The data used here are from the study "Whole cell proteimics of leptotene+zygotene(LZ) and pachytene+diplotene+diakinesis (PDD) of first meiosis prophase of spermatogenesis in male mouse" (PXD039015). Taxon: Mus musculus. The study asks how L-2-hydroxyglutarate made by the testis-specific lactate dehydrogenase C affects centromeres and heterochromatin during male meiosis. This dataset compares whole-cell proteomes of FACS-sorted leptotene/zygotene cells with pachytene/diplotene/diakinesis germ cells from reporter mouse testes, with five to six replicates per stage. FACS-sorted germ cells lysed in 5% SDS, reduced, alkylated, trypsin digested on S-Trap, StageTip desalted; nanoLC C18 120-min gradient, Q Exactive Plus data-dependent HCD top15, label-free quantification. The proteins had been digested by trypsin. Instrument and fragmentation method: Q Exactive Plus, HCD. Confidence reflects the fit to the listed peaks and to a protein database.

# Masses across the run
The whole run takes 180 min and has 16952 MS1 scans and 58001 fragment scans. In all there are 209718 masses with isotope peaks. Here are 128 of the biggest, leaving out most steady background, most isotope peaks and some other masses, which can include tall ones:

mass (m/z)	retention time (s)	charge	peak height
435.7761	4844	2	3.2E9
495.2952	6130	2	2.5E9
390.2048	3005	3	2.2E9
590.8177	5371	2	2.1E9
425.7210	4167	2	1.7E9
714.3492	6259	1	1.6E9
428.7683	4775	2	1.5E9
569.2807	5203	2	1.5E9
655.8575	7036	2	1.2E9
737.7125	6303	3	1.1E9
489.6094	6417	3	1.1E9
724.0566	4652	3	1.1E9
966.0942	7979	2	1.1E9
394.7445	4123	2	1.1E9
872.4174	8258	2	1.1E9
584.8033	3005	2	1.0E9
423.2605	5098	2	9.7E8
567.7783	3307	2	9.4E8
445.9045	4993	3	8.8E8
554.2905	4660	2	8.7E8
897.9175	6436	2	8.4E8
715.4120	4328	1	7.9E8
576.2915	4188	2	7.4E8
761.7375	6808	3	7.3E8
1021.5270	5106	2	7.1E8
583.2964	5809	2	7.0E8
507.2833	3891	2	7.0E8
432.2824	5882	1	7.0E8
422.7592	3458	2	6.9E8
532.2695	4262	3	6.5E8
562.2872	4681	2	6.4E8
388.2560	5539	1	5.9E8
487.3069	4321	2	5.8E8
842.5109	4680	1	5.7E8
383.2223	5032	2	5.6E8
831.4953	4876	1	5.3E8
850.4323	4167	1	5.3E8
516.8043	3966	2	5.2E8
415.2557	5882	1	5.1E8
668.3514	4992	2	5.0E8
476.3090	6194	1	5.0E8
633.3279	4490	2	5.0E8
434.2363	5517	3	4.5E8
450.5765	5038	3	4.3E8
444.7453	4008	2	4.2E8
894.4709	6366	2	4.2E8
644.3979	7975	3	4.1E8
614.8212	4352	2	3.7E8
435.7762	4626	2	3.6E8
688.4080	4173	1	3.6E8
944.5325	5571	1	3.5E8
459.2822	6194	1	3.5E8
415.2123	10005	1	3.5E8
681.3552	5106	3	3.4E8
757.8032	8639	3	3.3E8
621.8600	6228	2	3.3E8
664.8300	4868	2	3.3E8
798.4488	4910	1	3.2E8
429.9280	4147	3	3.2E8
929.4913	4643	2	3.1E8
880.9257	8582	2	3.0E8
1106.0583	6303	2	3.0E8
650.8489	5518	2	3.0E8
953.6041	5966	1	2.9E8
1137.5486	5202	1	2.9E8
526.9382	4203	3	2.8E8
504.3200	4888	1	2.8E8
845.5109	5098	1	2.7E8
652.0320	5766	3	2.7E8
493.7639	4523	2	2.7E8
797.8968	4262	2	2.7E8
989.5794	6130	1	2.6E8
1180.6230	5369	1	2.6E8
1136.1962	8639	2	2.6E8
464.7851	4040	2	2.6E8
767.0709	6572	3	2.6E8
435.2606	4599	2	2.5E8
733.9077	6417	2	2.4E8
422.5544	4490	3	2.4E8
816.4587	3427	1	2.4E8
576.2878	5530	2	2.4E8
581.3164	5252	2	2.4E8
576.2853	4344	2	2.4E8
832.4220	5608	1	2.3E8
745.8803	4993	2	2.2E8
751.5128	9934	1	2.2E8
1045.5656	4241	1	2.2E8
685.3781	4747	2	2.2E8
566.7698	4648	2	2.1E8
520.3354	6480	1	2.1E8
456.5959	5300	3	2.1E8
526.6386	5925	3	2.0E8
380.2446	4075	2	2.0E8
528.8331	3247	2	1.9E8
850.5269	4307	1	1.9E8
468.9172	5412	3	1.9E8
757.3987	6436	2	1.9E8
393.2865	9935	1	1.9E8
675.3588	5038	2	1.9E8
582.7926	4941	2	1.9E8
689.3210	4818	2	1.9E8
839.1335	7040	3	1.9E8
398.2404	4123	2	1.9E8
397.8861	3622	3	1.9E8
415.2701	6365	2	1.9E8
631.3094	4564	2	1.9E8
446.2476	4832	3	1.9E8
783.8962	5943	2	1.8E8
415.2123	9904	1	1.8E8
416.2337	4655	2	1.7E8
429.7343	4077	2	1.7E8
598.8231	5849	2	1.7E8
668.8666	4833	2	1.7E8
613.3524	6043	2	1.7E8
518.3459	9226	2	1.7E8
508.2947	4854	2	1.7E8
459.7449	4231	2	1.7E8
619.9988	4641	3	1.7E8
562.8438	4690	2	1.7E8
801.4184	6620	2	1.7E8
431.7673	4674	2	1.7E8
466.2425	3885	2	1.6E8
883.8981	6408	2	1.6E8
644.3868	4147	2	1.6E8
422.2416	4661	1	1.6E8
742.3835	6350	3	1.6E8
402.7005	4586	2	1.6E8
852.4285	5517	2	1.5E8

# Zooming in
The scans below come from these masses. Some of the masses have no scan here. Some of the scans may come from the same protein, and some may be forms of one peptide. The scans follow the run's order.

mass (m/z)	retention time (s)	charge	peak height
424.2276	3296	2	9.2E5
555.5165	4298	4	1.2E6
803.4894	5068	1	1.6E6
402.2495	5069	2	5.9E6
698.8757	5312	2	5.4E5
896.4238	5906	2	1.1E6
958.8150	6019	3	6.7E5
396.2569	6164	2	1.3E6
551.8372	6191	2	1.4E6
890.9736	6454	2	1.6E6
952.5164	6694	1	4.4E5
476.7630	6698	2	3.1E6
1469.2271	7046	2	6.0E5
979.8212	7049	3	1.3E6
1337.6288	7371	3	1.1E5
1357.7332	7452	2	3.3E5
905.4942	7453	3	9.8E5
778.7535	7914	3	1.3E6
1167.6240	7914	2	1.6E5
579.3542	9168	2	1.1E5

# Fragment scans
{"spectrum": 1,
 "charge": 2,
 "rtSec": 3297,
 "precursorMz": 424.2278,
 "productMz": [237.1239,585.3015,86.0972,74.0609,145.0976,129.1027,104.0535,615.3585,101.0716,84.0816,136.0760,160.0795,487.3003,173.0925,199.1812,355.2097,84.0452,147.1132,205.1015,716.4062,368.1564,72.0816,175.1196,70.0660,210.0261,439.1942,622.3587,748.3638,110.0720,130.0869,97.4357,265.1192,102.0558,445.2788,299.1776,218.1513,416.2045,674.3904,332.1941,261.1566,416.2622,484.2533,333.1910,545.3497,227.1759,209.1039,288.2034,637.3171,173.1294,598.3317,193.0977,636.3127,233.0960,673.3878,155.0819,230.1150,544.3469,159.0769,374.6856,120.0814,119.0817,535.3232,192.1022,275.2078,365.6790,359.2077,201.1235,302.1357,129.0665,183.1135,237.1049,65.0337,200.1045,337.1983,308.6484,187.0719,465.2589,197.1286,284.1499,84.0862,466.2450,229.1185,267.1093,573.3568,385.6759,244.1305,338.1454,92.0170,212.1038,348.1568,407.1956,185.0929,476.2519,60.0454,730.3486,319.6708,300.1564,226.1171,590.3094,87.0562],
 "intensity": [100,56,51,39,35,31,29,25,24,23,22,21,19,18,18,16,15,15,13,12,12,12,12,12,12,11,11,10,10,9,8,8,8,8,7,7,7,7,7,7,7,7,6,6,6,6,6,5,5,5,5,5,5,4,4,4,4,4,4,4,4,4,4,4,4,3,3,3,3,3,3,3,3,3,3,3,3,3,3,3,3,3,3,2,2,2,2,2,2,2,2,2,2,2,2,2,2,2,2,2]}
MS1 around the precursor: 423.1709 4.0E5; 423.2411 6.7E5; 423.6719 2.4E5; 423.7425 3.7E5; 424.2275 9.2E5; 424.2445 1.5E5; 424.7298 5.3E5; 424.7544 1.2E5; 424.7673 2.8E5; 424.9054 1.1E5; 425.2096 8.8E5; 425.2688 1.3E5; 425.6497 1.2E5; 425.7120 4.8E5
Peptide candidates:
1) MTQAQLR - very high, 99%
Explained peaks: imm T at 74.0609; imm Q-NH3 at 84.0452; imm L/I at 86.0972; imm Q at 101.0716; imm M at 104.0535; y1 at 175.1196; a2 at 205.1015; b2 at 233.0960; y2 at 288.2034; y3 at 416.2622; y4 at 487.3003; y5-NH3 at 598.3317; y5 at 615.3585; y6 at 716.4062
Probably co-isolated: TAEVLANK/2 at m/z 423.24, with y1 at 147.1132; b2 at 173.0925; y2 at 261.1566; b3 at 302.1357; y3 at 332.1941; y4 at 445.2788; y5 at 544.3469; y6 at 673.3878

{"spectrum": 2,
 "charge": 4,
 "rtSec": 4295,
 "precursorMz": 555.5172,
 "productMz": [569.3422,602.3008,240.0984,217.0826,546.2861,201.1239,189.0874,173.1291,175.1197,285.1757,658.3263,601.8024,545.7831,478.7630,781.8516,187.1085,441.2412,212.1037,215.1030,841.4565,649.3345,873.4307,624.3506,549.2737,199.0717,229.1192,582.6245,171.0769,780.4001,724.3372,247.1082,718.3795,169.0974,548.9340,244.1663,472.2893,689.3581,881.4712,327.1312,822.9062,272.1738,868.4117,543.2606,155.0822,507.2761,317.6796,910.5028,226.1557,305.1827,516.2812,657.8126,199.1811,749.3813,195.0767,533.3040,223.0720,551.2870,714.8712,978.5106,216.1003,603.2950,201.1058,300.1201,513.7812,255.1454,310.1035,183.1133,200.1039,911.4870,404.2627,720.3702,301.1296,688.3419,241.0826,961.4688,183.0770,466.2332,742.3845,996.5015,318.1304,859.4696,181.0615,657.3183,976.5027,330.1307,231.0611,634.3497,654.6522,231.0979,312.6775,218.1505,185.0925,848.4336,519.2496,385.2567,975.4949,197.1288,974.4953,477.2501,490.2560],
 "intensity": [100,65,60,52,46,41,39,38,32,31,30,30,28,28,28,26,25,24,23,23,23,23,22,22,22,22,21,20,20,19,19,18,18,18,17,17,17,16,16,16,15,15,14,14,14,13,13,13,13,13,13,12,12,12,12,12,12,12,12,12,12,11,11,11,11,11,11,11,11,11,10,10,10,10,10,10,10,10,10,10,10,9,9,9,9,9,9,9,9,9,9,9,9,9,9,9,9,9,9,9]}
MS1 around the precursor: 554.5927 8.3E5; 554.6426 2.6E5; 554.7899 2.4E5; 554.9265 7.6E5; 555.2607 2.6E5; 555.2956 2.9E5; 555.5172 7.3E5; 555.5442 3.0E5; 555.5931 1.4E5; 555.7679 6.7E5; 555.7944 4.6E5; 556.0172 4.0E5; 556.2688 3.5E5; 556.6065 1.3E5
Peptide candidates:
1) EQSETSELHEAHGSQPSLPR - very high, 99%
Explained peaks: y1 at 175.1197; b2-H2O at 240.0984; b2-NH3 at 241.0826; y2-NH3 at 255.1454; y2 at 272.1738; y5++ at 285.1757; int. SET-H2O at 300.1201; int. SET at 318.1304; b3-H2O at 327.1312; y3 at 385.2567; y4 at 472.2893; y10-H2O++ at 516.2812; y15+++ at 548.9340; y15+++ 13C at 549.2737; y5 at 569.3422; y16+++ at 582.6245; y12-H2O++ at 649.3345; y18+++ at 654.6522; y12++ at 658.3263; y13++ at 714.8712; y15++ at 822.9062; y8 at 841.4565; y16++ at 873.4307; y9-NH3 at 961.4688; y9 at 978.5106

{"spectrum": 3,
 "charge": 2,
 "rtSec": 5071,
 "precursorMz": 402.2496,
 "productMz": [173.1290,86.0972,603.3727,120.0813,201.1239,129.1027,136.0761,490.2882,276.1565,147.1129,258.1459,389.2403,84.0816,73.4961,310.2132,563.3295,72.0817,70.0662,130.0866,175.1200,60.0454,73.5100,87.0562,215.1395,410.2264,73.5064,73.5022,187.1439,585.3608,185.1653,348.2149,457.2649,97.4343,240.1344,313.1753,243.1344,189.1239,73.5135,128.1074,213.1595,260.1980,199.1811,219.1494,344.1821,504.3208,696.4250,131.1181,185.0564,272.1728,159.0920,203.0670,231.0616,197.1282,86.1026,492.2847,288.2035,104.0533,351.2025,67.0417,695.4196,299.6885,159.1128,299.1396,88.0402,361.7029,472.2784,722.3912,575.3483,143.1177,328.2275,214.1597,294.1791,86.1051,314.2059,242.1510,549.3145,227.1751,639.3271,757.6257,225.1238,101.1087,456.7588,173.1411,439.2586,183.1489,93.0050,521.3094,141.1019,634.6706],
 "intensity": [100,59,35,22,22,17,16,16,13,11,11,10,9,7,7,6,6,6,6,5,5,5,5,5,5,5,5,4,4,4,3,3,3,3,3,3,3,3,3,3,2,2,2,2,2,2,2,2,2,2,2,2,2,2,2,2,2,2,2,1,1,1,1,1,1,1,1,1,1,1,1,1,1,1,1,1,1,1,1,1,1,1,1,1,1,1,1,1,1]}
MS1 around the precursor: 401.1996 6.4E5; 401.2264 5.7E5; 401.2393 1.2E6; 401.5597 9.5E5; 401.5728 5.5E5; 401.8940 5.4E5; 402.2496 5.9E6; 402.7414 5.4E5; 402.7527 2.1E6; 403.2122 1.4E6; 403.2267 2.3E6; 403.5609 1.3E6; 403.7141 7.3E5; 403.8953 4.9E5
Peptide candidates:
1) SLLTIEK - very high, 98%
Explained peaks: a1 at 60.0454; imm K-NH3 at 84.0816; imm L/I at 86.0972; imm K at 101.1087; y1-H2O at 129.1027; y1-NH3 at 130.0866; y1 at 147.1129; a2 at 173.1290; int. LT-CO at 187.1439; int. LT-H2O at 197.1282; int. LL-CO at 199.1811; b2 at 201.1239; int. LT at 215.1395; int. IE-H2O at 225.1238; int. LL at 227.1751; int. IE at 243.1344; y2-H2O at 258.1459; y2 at 276.1565; b3 at 314.2059; int. TIE at 344.1821; y3 at 389.2403; int. LTIE at 457.2649; y4-H2O at 472.2784; y4 at 490.2882; y5-H2O at 585.3608; y5 at 603.3727

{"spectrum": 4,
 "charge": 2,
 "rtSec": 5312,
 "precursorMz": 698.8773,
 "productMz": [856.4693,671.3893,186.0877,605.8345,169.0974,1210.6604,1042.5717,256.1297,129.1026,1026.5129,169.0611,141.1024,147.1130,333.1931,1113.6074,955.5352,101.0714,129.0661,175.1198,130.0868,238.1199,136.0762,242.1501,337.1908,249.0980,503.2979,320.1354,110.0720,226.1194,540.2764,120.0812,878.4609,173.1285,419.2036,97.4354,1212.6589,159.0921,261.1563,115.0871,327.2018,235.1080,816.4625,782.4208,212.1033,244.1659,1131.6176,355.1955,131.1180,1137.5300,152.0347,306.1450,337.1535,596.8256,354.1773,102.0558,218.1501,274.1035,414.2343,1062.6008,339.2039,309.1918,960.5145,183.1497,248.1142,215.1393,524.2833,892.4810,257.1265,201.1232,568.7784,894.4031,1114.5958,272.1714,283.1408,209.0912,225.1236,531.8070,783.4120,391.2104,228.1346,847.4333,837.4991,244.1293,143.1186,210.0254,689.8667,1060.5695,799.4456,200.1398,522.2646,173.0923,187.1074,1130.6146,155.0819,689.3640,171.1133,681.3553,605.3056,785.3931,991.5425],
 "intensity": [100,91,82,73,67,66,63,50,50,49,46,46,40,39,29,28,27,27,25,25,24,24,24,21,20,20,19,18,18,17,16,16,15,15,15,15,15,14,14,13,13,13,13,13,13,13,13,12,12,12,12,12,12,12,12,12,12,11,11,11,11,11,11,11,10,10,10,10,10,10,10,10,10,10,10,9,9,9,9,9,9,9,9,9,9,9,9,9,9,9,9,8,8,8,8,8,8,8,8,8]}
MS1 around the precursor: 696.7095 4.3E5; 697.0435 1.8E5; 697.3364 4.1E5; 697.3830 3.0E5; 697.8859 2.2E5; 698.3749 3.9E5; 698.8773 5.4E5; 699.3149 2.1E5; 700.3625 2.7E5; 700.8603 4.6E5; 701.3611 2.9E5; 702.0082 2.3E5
Peptide candidates:
1) GQPASVGQPAGIWK as its M+1 isotope - high, 90%
Explained peaks: imm Q at 101.0714; int. AG at 129.0661; y1-H2O at 129.1026; y1-NH3 at 130.0868; int. PA-CO at 141.1024; int. GI-CO at 143.1186; y1 at 147.1130; imm W at 159.0921; b2-NH3 at 169.0611; int. PA at 169.0974; int. GI at 171.1133; b2 at 186.0877; int. SV at 187.1074; int. QP at 226.1194; int. PAS-H2O at 238.1199; int. AGI at 242.1501; int. SVG at 244.1293; int. PAS at 256.1297; b3 at 283.1408; y2 at 333.1931; b4-NH3 at 337.1535; int. PAGI at 339.2039; b4 at 354.1773; int. PASV at 355.1955; y4 at 503.2979; b6-H2O at 522.2646; b6 at 540.2764; y12-H2O++ at 596.8256; y12++ at 605.8345; y6 at 671.3893; parent-H2O++ at 689.3640; parent-NH3++ at 689.8667; y7-NH3 at 782.4208; y7 at 799.4456; y8 at 856.4693; y9 at 955.5352; y10 at 1042.5717; y11 at 1113.6074; y12 at 1210.6604

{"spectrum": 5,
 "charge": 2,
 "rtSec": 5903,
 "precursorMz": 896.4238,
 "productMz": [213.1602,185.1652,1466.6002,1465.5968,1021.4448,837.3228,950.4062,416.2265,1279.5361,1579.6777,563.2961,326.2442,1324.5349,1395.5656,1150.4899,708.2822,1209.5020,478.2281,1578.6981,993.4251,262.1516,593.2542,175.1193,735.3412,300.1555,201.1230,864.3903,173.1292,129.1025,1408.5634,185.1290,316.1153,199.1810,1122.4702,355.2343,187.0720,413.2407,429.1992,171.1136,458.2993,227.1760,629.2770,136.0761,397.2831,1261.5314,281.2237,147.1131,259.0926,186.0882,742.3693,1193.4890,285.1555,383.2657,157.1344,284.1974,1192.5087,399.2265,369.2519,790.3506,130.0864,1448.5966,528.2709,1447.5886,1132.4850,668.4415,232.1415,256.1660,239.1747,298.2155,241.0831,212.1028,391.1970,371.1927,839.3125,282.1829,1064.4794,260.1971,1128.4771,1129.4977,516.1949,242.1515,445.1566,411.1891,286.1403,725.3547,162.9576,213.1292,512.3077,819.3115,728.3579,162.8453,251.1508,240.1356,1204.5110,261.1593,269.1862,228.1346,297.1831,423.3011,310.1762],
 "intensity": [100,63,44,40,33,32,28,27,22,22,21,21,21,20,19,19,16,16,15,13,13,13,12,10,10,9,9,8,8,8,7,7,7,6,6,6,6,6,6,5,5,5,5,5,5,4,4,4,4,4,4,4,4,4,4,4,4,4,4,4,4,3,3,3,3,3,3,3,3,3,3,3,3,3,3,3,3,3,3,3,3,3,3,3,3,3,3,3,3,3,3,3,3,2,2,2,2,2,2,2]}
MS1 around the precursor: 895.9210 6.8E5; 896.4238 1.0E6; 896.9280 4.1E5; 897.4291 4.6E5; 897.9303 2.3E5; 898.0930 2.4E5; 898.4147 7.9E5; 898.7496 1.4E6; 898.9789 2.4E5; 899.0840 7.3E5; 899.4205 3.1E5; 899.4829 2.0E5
Peptide candidates:
1) VLLAADSEEEGDFPSGR - very high, 99%
Explained peaks: int. LA-CO at 157.1344; y1 at 175.1193; int. LA at 185.1290; a2 at 185.1652; int. AD at 187.0720; int. LL-CO at 199.1810; b2 at 213.1602; int. LL at 227.1760; y2 at 232.1415; int. EE-H2O at 241.0831; int. LAA at 256.1660; int. EE at 259.0926; int. LLA at 298.2155; int. EEG at 316.1153; b3 at 326.2442; int. LLAA at 369.2519; int. LAAD at 371.1927; b4 at 397.2831; y4 at 416.2265; int. EEEG at 445.1566; y5 at 563.2961; y7 at 735.3412; y15++ at 790.3506; y8 at 864.3903; y9 at 993.4251; y10 at 1122.4702; y11 at 1209.5020; y12 at 1324.5349; y13 at 1395.5656; y14-H2O at 1448.5966; y14 at 1466.6002; y15 at 1579.6777
Probably co-isolated: VLLGEEEALEDDSESR/2 at m/z 895.92, with y2 at 262.1516; b4 at 383.2657; y3 at 391.1970; y4 at 478.2281; b5 at 512.3077; y5 at 593.2542; y6 at 708.2822; y7 at 837.3228; y8 at 950.4062; y9 at 1021.4448; y10 at 1150.4899; y11 at 1279.5361; y13 at 1465.5968

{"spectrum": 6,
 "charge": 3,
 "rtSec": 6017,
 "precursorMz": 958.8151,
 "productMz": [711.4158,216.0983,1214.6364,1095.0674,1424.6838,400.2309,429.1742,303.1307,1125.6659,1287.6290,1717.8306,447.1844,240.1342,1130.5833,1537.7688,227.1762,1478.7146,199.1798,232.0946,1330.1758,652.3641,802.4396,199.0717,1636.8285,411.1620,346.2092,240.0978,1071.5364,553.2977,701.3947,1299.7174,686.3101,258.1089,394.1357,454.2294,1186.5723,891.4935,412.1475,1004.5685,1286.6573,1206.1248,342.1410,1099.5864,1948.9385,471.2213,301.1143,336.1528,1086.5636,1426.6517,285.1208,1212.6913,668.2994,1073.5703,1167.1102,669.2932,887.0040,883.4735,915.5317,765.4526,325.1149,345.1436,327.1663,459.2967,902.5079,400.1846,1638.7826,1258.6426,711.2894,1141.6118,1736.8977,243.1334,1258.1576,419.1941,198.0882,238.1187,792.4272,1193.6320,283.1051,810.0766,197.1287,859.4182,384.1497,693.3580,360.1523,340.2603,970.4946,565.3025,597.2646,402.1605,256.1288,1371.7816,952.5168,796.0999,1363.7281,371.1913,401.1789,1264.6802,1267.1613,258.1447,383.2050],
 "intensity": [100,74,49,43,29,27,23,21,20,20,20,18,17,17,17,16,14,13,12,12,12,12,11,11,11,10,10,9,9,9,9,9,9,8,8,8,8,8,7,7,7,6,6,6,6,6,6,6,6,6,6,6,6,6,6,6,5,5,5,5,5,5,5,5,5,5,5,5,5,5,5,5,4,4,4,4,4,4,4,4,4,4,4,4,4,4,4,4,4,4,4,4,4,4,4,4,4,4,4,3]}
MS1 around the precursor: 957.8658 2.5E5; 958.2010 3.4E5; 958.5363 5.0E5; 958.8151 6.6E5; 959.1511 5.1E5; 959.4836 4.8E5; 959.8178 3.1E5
Peptide candidates:
1) SQSGSPAAPVEQVVIHTDTSGDPTLPQR - very high, 99%
Explained peaks: int. PV at 197.1287; b2-H2O at 198.0882; b2-NH3 at 199.0717; b2 at 216.0983; int. SGS at 232.0946; int. SPA-H2O at 238.1187; int. EQ-H2O at 240.0978; int. PAA at 240.1342; int. SPA at 256.1288; int. EQ at 258.1089; b3-H2O at 285.1208; b3 at 303.1307; int. SPAA at 327.1663; b4-H2O at 342.1410; b4 at 360.1523; y3-NH3 at 383.2050; y3 at 400.2309; b5-H2O at 429.1742; b5 at 447.1844; int. PVEQ at 454.2294; int. PVEQV at 553.2977; int. PAAPVE at 565.3025; b7-H2O at 597.2646; int. PVEQVV at 652.3641; b8-H2O at 668.2994; b8-NH3 at 669.2932; b8 at 686.3101; y6 at 711.4158; y8 at 883.4735; y9 at 970.4946; y10 at 1071.5364; y20-NH3++ at 1086.5636; y20++ at 1095.0674; y21++ at 1130.5833; y11 at 1186.5723; y23-NH3++ at 1206.1248; y23++ at 1214.6364; y24++ at 1258.1576; y25++ at 1286.6573; y12 at 1287.6290; y26++ at 1330.1758; y13 at 1424.6838; y14 at 1537.7688; y15 at 1636.8285

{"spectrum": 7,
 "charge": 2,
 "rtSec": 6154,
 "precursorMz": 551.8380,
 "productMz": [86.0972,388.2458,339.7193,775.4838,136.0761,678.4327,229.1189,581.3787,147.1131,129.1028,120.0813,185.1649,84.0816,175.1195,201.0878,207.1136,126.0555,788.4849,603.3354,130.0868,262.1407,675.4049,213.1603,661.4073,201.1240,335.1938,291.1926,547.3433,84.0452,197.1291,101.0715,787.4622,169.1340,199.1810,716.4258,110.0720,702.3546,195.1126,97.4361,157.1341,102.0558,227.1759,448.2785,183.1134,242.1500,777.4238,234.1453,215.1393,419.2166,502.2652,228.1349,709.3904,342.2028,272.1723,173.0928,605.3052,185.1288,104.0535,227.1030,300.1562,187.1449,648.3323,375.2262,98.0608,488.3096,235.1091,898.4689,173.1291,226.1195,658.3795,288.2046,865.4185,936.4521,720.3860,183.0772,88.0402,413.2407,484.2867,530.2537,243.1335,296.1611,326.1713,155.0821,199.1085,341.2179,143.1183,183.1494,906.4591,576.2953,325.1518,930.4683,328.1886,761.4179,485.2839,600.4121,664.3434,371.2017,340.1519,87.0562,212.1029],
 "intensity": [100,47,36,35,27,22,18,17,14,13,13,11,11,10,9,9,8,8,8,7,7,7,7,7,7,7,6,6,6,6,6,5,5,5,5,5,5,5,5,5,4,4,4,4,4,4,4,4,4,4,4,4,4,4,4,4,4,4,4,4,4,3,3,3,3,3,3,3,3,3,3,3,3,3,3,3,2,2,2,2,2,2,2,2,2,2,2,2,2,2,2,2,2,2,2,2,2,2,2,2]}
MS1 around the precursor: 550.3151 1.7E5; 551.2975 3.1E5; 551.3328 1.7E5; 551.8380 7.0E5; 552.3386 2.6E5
Peptide candidates:
1) LDVPPPLVPR - very high, 99%
Explained peaks: imm L/I at 86.0972; imm D at 88.0402; int. VP-CO at 169.1340; y1 at 175.1195; int. LV-CO at 185.1649; int. PP at 195.1126; int. VP at 197.1291; a2 at 201.1240; int. LV at 213.1603; b2 at 229.1189; y2 at 272.1723; y5++ at 291.1926; b3 at 328.1886; y6++ at 339.7193; y7++ at 388.2458; y5 at 581.3787; y6-NH3 at 661.4073; y6 at 678.4327; y7 at 775.4838

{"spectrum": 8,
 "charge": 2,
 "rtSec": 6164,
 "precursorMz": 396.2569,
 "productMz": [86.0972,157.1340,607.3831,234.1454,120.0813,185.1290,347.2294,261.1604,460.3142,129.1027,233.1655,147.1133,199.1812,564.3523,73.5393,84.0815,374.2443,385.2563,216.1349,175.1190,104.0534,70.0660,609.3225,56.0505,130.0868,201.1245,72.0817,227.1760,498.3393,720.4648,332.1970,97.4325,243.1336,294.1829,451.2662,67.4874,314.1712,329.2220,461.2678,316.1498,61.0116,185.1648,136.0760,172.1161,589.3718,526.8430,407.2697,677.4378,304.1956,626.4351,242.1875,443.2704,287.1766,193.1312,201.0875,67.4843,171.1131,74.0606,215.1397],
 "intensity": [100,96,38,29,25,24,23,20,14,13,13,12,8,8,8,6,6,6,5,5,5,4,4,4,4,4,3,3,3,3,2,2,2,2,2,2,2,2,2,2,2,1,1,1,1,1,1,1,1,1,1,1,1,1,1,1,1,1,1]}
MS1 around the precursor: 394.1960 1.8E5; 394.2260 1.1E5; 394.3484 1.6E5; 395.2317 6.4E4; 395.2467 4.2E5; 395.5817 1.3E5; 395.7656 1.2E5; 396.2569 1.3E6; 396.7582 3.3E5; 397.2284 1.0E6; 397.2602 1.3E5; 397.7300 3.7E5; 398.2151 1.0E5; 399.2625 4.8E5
Peptide candidates:
1) ALFLLSK - very high, 99%
Explained peaks: imm K-NH3 at 84.0815; imm L/I at 86.0972; imm F at 120.0813; y1-H2O at 129.1027; y1-NH3 at 130.0868; y1 at 147.1133; a2 at 157.1340; b2 at 185.1290; int. LL-CO at 199.1812; int. LS at 201.1245; y2-H2O at 216.1349; int. LL at 227.1760; int. LF-CO at 233.1655; y2 at 234.1454; int. LF at 261.1604; y5++ at 304.1956; y3-H2O at 329.2220; b3 at 332.1970; y3 at 347.2294; int. LFL at 374.2443; y4 at 460.3142; y5-H2O at 589.3718; y5 at 607.3831; y6 at 720.4648

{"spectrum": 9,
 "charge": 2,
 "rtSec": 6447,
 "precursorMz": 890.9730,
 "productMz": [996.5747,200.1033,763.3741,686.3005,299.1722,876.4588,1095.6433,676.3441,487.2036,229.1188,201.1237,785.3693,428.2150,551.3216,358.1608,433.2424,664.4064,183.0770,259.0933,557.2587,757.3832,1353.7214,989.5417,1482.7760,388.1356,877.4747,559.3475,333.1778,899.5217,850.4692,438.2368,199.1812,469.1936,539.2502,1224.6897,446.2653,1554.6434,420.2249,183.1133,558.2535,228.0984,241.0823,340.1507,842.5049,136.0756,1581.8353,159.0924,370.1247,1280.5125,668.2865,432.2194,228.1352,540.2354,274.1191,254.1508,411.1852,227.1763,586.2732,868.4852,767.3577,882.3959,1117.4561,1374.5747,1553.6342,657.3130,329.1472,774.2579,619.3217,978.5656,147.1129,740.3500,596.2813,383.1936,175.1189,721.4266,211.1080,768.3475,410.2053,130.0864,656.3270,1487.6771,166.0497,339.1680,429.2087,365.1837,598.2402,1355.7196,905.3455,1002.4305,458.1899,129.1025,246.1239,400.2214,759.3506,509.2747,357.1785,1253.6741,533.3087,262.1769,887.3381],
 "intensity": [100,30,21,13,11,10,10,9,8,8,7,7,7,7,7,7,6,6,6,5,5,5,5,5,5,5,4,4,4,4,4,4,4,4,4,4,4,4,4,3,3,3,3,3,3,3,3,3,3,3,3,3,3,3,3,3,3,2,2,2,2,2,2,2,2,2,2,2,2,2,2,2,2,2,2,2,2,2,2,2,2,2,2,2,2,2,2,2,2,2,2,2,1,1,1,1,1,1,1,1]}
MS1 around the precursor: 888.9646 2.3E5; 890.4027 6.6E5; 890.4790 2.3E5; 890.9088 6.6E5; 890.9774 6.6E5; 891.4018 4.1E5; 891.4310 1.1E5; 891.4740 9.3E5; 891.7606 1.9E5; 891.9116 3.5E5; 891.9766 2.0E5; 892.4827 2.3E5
Peptide candidates:
1) AQVEEEVPGPSVILGEK - very high, 99%
Explained peaks: y1-H2O at 129.1025; y1-NH3 at 130.0864; y1 at 147.1129; b2-NH3 at 183.0770; int. IL-CO at 199.1812; b2 at 200.1033; int. VE-CO at 201.1237; int. VE-H2O at 211.1080; int. IL at 227.1763; int. QV at 228.1352; int. VE at 229.1188; int. EE-H2O at 241.0823; int. VPG at 254.1508; int. EE at 259.0933; b3 at 299.1722; y3 at 333.1778; int. PGPS at 339.1680; int. VEE-H2O at 340.1507; int. QVE at 357.1785; int. VEE at 358.1608; int. EEE-H2O at 370.1247; int. EVPG at 383.1936; int. EEE at 388.1356; a4 at 400.2214; b4-H2O at 410.2053; b4-NH3 at 411.1852; b4 at 428.2150; int. PGPSV at 438.2368; y4 at 446.2653; int. VEEE at 487.2036; b5-H2O at 539.2502; b5-NH3 at 540.2354; int. PGPSVI at 551.3216; b5 at 557.2587; y5 at 559.3475; b6-H2O at 668.2865; b6 at 686.3005; b7-H2O at 767.3577; b7-NH3 at 768.3475; b7 at 785.3693; y8 at 842.5049; y9 at 899.5217; y10-H2O at 978.5656; y10 at 996.5747; y11 at 1095.6433; y12 at 1224.6897; y13 at 1353.7214; y14 at 1482.7760; y15 at 1581.8353

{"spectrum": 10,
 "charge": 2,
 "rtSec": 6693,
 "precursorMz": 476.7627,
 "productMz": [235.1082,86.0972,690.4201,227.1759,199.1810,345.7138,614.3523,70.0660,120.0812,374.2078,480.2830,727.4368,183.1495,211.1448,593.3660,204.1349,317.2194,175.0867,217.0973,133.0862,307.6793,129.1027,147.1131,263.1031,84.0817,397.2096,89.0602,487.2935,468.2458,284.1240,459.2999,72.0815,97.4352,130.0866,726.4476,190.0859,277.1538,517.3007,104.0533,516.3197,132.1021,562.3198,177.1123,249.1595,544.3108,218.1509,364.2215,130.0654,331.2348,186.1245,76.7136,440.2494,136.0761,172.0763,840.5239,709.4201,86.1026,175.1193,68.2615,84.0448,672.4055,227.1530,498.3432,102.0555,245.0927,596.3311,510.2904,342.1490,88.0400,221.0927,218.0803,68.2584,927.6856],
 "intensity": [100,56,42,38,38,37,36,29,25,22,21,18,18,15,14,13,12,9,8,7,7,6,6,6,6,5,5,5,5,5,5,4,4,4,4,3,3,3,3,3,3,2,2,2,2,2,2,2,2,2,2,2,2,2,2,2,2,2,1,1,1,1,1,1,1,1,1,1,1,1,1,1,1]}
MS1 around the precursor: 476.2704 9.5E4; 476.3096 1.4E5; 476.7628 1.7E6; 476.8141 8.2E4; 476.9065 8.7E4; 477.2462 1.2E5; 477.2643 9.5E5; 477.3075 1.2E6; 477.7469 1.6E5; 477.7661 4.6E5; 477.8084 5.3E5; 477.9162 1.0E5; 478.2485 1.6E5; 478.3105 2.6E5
Peptide candidates:
1) DFPLYLGK - very high, 99%
Explained peaks: imm P at 70.0660; imm K-NH3 at 84.0817; imm L/I at 86.0972; a1 at 88.0400; imm F at 120.0812; y1-H2O at 129.1027; y1-NH3 at 130.0866; imm Y at 136.0761; y1 at 147.1131; int. PL-CO at 183.1495; y2-H2O at 186.1245; y2 at 204.1349; int. PL at 211.1448; a2 at 235.1082; b2-H2O at 245.0927; int. LY-CO at 249.1595; b2 at 263.1031; int. LY at 277.1538; y3 at 317.2194; b3-H2O at 342.1490; y6++ at 345.7138; int. PLY at 374.2078; parent-NH3++ at 468.2458; y4 at 480.2830; int. PLYL at 487.2935; int. PLYLG at 544.3108; y5 at 593.3660; y6 at 690.4201

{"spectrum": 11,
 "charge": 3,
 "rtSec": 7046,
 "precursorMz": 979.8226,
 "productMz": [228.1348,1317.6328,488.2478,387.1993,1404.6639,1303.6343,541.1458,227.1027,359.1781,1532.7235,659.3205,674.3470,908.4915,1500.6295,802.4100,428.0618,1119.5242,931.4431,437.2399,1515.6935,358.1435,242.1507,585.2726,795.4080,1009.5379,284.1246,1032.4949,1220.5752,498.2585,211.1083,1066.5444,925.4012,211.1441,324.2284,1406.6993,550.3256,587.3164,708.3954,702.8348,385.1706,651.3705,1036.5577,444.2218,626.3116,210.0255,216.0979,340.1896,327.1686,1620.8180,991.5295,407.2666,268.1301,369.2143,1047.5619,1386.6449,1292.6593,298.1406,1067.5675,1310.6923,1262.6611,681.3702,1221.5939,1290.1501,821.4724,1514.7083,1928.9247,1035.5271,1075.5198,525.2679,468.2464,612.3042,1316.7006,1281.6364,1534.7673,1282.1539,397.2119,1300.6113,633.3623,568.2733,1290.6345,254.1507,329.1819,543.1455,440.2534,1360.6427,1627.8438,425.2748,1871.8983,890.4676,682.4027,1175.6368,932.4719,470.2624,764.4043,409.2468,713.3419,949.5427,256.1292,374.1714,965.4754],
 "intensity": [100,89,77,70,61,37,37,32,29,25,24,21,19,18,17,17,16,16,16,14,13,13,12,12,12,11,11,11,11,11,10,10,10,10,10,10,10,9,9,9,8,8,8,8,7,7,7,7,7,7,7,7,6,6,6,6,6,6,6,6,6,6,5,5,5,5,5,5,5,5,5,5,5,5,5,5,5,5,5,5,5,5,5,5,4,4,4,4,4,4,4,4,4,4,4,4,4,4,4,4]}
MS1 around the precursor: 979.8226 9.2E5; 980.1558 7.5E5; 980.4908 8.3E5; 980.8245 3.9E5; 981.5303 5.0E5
Peptide candidates:
1) VQMPEPLLTGPEIQSPTSTEQSVTPDR - very high, 99%
Explained peaks: b2-NH3 at 211.1083; int. PL at 211.1441; int. QS at 216.0979; int. PE at 227.1027; b2 at 228.1348; int. IQ at 242.1507; int. TGP at 256.1292; int. GPE at 284.1246; int. PLL at 324.2284; int. IQS at 329.1819; int. EPL at 340.1896; int. MPE at 358.1435; b3 at 359.1781; int. LTGP at 369.2143; int. TGPE at 385.1706; y3 at 387.1993; int. GPEI at 397.2119; int. PLLT at 425.2748; int. PEPL at 437.2399; int. PEIQ at 468.2464; y4 at 488.2478; int. PEPLL at 550.3256; b5 at 585.2726; y5 at 587.3164; int. PEPLLT at 651.3705; y12++ at 659.3205; y6 at 674.3470; y13++ at 702.8348; b7 at 795.4080; y7 at 802.4100; b8 at 908.4915; y8 at 931.4431; b9-H2O at 991.5295; b9 at 1009.5379; y9 at 1032.4949; y10 at 1119.5242; y11 at 1220.5752; y24-NH3++ at 1281.6364; y24++ at 1290.1501; b12 at 1292.6593; y12-NH3 at 1300.6113; y12 at 1317.6328; y13-H2O at 1386.6449; y13 at 1404.6639; y14-H2O at 1514.7083; y14-NH3 at 1515.6935; y14 at 1532.7235; b15 at 1620.8180; y17 at 1871.8983; y18 at 1928.9247

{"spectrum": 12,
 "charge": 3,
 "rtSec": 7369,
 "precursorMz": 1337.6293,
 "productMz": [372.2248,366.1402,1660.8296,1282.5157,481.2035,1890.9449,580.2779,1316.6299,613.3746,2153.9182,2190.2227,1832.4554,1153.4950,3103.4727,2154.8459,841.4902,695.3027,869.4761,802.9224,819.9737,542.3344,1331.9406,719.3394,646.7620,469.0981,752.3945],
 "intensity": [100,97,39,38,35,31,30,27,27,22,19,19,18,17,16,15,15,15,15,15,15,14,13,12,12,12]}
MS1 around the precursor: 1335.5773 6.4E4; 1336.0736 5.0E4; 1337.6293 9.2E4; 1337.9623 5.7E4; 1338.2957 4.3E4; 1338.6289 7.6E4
Peptide candidates:
1) (+43.01)-ATEHVNGNGTEEPM(+15.99)DTTSAVIHSENFQTLLDAGLPQK - very low, 30%
Explained peaks: y3 at 372.2248; y5 at 542.3344; y6 at 613.3746; b6 at 695.3027; y8 at 841.4902; b11 at 1153.4950; b12 at 1282.5157; y24++ at 1316.6299; parent-NH3+++ at 1331.9406; y15 at 1660.8296

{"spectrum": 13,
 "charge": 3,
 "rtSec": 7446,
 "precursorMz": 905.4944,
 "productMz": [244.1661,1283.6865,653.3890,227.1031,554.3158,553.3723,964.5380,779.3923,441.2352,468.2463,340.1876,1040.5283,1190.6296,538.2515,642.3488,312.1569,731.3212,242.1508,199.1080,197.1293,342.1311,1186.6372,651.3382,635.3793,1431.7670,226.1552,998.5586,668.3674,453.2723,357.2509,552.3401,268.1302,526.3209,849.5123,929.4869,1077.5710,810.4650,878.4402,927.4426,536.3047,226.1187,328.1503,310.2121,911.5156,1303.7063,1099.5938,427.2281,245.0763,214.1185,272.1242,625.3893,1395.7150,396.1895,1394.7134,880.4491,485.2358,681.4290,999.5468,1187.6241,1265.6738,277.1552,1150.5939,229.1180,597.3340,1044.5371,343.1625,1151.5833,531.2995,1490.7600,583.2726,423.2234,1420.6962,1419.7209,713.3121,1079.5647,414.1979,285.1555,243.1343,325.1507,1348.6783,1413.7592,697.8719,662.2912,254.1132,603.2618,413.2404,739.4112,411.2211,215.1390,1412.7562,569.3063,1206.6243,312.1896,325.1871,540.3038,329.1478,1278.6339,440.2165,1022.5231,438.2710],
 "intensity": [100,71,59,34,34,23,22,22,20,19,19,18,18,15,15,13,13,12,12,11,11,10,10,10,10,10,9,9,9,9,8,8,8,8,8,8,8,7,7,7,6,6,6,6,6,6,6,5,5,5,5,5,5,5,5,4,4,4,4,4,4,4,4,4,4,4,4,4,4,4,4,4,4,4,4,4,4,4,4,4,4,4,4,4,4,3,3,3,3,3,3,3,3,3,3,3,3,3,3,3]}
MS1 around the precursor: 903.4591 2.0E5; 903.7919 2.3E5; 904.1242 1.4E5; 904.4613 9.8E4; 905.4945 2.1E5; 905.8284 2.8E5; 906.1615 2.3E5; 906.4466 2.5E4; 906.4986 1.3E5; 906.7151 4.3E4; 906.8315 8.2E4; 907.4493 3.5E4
Peptide candidates:
1) TPELIVPVDPELQPSTSTEQPVIPK - very high, 99%
Explained peaks: int. VP at 197.1293; b2 at 199.1080; int. EL-CO at 215.1390; int. QP at 226.1187; y2-H2O at 226.1552; int. PE at 227.1031; int. LQ at 242.1508; int. EL at 243.1343; y2 at 244.1661; int. IVP at 310.2121; int. PVD at 312.1569; int. QPV at 325.1871; b3 at 328.1503; int. PEL at 340.1876; int. DPE at 342.1311; y3 at 357.2509; a4 at 413.2404; int. QPST at 414.1979; b4-H2O at 423.2234; int. QPVI at 438.2710; b4 at 441.2352; int. PELI at 453.2723; int. PELQ at 468.2463; a5 at 526.3209; b5-H2O at 536.3047; int. PVDPE at 538.2515; int. PELIV at 552.3401; y5 at 553.3723; b5 at 554.3158; int. PSTSTE at 603.2618; a6 at 625.3893; b6-H2O at 635.3793; y12++ at 642.3488; int. PVDPEL at 651.3382; b6 at 653.3890; y6 at 681.4290; y13-NH3++ at 697.8719; y7 at 810.4650; b8 at 849.5123; y8 at 911.5156; b9 at 964.5380; y9 at 998.5586; y19-H2O++ at 1022.5231; y10 at 1099.5938; y11 at 1186.6372; b11 at 1190.6296; y12-H2O at 1265.6738; y12 at 1283.6865; b12 at 1303.7063; y13-NH3 at 1394.7134; y13-NH3 13C at 1395.7150; b13-H2O at 1413.7592; b13 at 1431.7670

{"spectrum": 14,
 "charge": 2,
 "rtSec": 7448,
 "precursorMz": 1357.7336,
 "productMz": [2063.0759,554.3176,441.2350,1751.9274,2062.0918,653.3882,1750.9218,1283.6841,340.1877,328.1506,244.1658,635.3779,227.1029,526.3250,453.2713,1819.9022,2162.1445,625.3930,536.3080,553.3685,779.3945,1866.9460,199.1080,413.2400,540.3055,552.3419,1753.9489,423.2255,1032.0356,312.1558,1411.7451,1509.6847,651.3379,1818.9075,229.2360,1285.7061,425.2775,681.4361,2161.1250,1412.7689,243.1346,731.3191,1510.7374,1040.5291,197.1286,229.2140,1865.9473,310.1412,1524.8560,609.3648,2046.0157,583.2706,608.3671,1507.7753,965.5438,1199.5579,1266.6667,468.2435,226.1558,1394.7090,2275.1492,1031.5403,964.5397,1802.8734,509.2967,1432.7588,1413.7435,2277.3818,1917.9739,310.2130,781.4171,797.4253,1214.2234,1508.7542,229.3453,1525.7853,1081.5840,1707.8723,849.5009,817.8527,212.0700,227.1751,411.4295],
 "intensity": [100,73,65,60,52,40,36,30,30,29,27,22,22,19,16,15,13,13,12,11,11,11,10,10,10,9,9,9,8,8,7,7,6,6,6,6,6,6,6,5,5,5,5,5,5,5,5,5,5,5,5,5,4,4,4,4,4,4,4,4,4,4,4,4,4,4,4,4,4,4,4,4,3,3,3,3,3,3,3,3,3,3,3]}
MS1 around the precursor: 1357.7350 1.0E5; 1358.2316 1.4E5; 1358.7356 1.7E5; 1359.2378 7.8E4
Same neutral mass as scan 13, in a different charge state and at about the same time. The peaks in common include scan 13's b5, b6, b8, b9, y2, y5, y6 and y12.
Peptide candidates:
1) TPELIVPVDPELQPSTSTEQPVIPK - very high, 99%
Explained peaks: int. VP at 197.1286; b2 at 199.1080; y2-H2O at 226.1558; int. PE at 227.1029; int. LI at 227.1751; int. EL at 243.1346; y2 at 244.1658; b3-H2O at 310.1412; int. IVP at 310.2130; int. PVD at 312.1558; b3 at 328.1506; int. PEL at 340.1877; a4 at 413.2400; b4-H2O at 423.2255; b4 at 441.2350; int. PELI at 453.2713; int. PELQ at 468.2435; a5 at 526.3250; b5-H2O at 536.3080; int. PELIV at 552.3419; y5 at 553.3685; b5 at 554.3176; a6 at 625.3930; b6-H2O at 635.3779; int. PVDPEL at 651.3379; b6 at 653.3882; y6 at 681.4361; b8 at 849.5009; b9 at 964.5397; b9 13C at 965.5438; y19++ at 1031.5403; y19++ 13C at 1032.0356; y10-H2O at 1081.5840; y12-NH3 at 1266.6667; y12 at 1283.6841; b12-H2O at 1285.7061; y13-NH3 at 1394.7090; y13 at 1411.7451; y16 at 1750.9218; y16 13C at 1751.9274; y17 at 1865.9473; y19 at 2062.0918; y20 at 2161.1250; y20 13C at 2162.1445

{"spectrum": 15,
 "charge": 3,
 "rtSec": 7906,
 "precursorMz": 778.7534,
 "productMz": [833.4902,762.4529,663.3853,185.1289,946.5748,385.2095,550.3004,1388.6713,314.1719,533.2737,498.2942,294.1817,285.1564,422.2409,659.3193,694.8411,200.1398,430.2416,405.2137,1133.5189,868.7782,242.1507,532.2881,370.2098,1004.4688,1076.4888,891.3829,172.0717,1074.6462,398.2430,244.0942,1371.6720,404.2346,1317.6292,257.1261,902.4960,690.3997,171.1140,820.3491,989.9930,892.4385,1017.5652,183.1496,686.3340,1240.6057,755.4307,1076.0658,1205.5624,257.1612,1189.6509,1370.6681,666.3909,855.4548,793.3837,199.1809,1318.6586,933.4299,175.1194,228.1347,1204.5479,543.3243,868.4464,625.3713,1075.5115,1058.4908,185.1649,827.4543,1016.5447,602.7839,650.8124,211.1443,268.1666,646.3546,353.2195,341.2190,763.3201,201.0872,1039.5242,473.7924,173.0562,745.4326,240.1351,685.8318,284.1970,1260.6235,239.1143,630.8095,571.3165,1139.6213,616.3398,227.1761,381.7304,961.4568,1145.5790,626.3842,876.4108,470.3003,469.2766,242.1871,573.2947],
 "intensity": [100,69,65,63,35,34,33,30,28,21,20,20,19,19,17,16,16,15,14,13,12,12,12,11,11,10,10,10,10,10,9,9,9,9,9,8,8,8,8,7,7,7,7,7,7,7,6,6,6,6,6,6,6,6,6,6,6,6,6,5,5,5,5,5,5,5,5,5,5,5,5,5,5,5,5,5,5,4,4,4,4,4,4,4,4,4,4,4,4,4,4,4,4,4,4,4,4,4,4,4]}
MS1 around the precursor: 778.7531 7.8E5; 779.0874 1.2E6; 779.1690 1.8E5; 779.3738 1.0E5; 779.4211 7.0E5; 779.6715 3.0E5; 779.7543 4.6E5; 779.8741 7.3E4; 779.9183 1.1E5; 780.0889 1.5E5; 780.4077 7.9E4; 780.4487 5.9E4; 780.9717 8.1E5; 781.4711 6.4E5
Peptide candidates:
1) AIEALKEFNEDGALAVLQQFK - very high, 99%
Explained peaks: int. AV at 171.1140; int. DG at 173.0562; b2 at 185.1289; int. EA at 201.0872; int. LQ at 242.1507; int. LK at 242.1871; int. NE at 244.0942; int. QQ at 257.1261; int. LAV at 284.1970; y2 at 294.1817; b3 at 314.1719; int. VLQ at 341.2190; int. LQQ at 370.2098; y6++ at 381.7304; b4 at 385.2095; y3-NH3 at 405.2137; y3 at 422.2409; int. VLQQ at 469.2766; a5 at 470.3003; y8++ at 473.7924; b5 at 498.2942; y4-H2O at 532.2881; y4-NH3 at 533.2737; y4 at 550.3004; b10++ at 573.2947; b6 at 626.3842; b11++ at 630.8095; y5-NH3 at 646.3546; b12-NH3++ at 650.8124; b12++ at 659.3193; y5 at 663.3853; b13-H2O++ at 685.8318; b13-NH3++ at 686.3340; b13++ at 694.8411; y6-NH3 at 745.4326; b7 at 755.4307; y6 at 762.4529; y7 at 833.4902; b8 at 902.4960; y8 at 946.5748; b9 at 1016.5447; b10 at 1145.5790; y11 at 1189.6509; b11 at 1260.6235; b12 at 1317.6292; b13-H2O at 1370.6681; b13-H2O 13C at 1371.6720; b13 at 1388.6713

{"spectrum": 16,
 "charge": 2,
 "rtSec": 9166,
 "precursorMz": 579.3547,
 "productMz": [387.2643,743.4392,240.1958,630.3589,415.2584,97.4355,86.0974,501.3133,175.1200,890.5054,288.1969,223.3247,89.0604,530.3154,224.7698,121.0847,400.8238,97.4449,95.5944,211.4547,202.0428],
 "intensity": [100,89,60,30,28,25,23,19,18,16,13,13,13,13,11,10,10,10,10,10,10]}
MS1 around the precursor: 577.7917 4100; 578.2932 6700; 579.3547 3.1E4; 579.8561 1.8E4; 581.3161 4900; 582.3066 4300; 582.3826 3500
Compared with scan 3, the neutral mass is about 354.21 Da heavier. Moved by the same mass: scan 3's y1 to 501.3133 (y4 here), y2 to 630.3589 (y5 here), y3 to 743.4392 (y6 here).
Peptide candidates:
1) SLLTIEKTPR - high, 90%
Explained peaks: imm L/I at 86.0974; y1 at 175.1200; a4 at 387.2643; b4 at 415.2584; y4 at 501.3133; y5 at 630.3589; y6 at 743.4392

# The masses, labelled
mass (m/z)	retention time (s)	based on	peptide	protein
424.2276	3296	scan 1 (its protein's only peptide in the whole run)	MTQAQLR	Nrf1 (rests on one peptide)
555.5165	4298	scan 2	EQSETSELHEAHGSQPSLPR	Mdc1
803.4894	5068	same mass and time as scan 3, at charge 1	SLLTIEK	Mdc1
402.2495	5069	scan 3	SLLTIEK	Mdc1
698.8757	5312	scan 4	GQPASVGQPAGIWK as its M+1 isotope	-
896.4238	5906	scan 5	VLLAADSEEEGDFPSGR	Mdc1
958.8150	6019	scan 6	SQSGSPAAPVEQVVIHTDTSGDPTLPQR	Mdc1
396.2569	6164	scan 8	ALFLLSK	Mau2 (or a close relative)
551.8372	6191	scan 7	LDVPPPLVPR	Mdc1
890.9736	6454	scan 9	AQVEEEVPGPSVILGEK	Mdc1
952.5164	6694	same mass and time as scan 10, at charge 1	DFPLYLGK	Mdc1
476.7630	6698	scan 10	DFPLYLGK	Mdc1
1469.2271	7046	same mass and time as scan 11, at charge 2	VQMPEPLLTGPEIQSPTSTEQSVTPDR	Mdc1
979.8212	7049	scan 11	VQMPEPLLTGPEIQSPTSTEQSVTPDR	Mdc1
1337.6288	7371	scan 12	(+43.01)-ATEHVNGNGTEEPM(+15.99)DTTSAVIHSENFQTLLDAGLPQK (only a guess)	Syncrip, if the peptide is right
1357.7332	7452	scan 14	TPELIVPVDPELQPSTSTEQPVIPK	Mdc1
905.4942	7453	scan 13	TPELIVPVDPELQPSTSTEQPVIPK	Mdc1
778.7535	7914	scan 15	AIEALKEFNEDGALAVLQQFK	Syncrip
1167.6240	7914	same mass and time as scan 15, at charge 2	AIEALKEFNEDGALAVLQQFK	Syncrip
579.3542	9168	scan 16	SLLTIEKTPR	Mdc1

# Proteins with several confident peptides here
- Scans 2, 3, 5, 6, 7, 9, 10, 11, 13, 14 and 16: 10 peptides of Mediator of DNA damage checkpoint protein 1 (Mdc1, Q5PSV9). These scans cover residues 46-53, 133-152, 162-178, 513-529, 591-618, 719-738, 1056-1080 and 1090-1116 of its 1707 residues.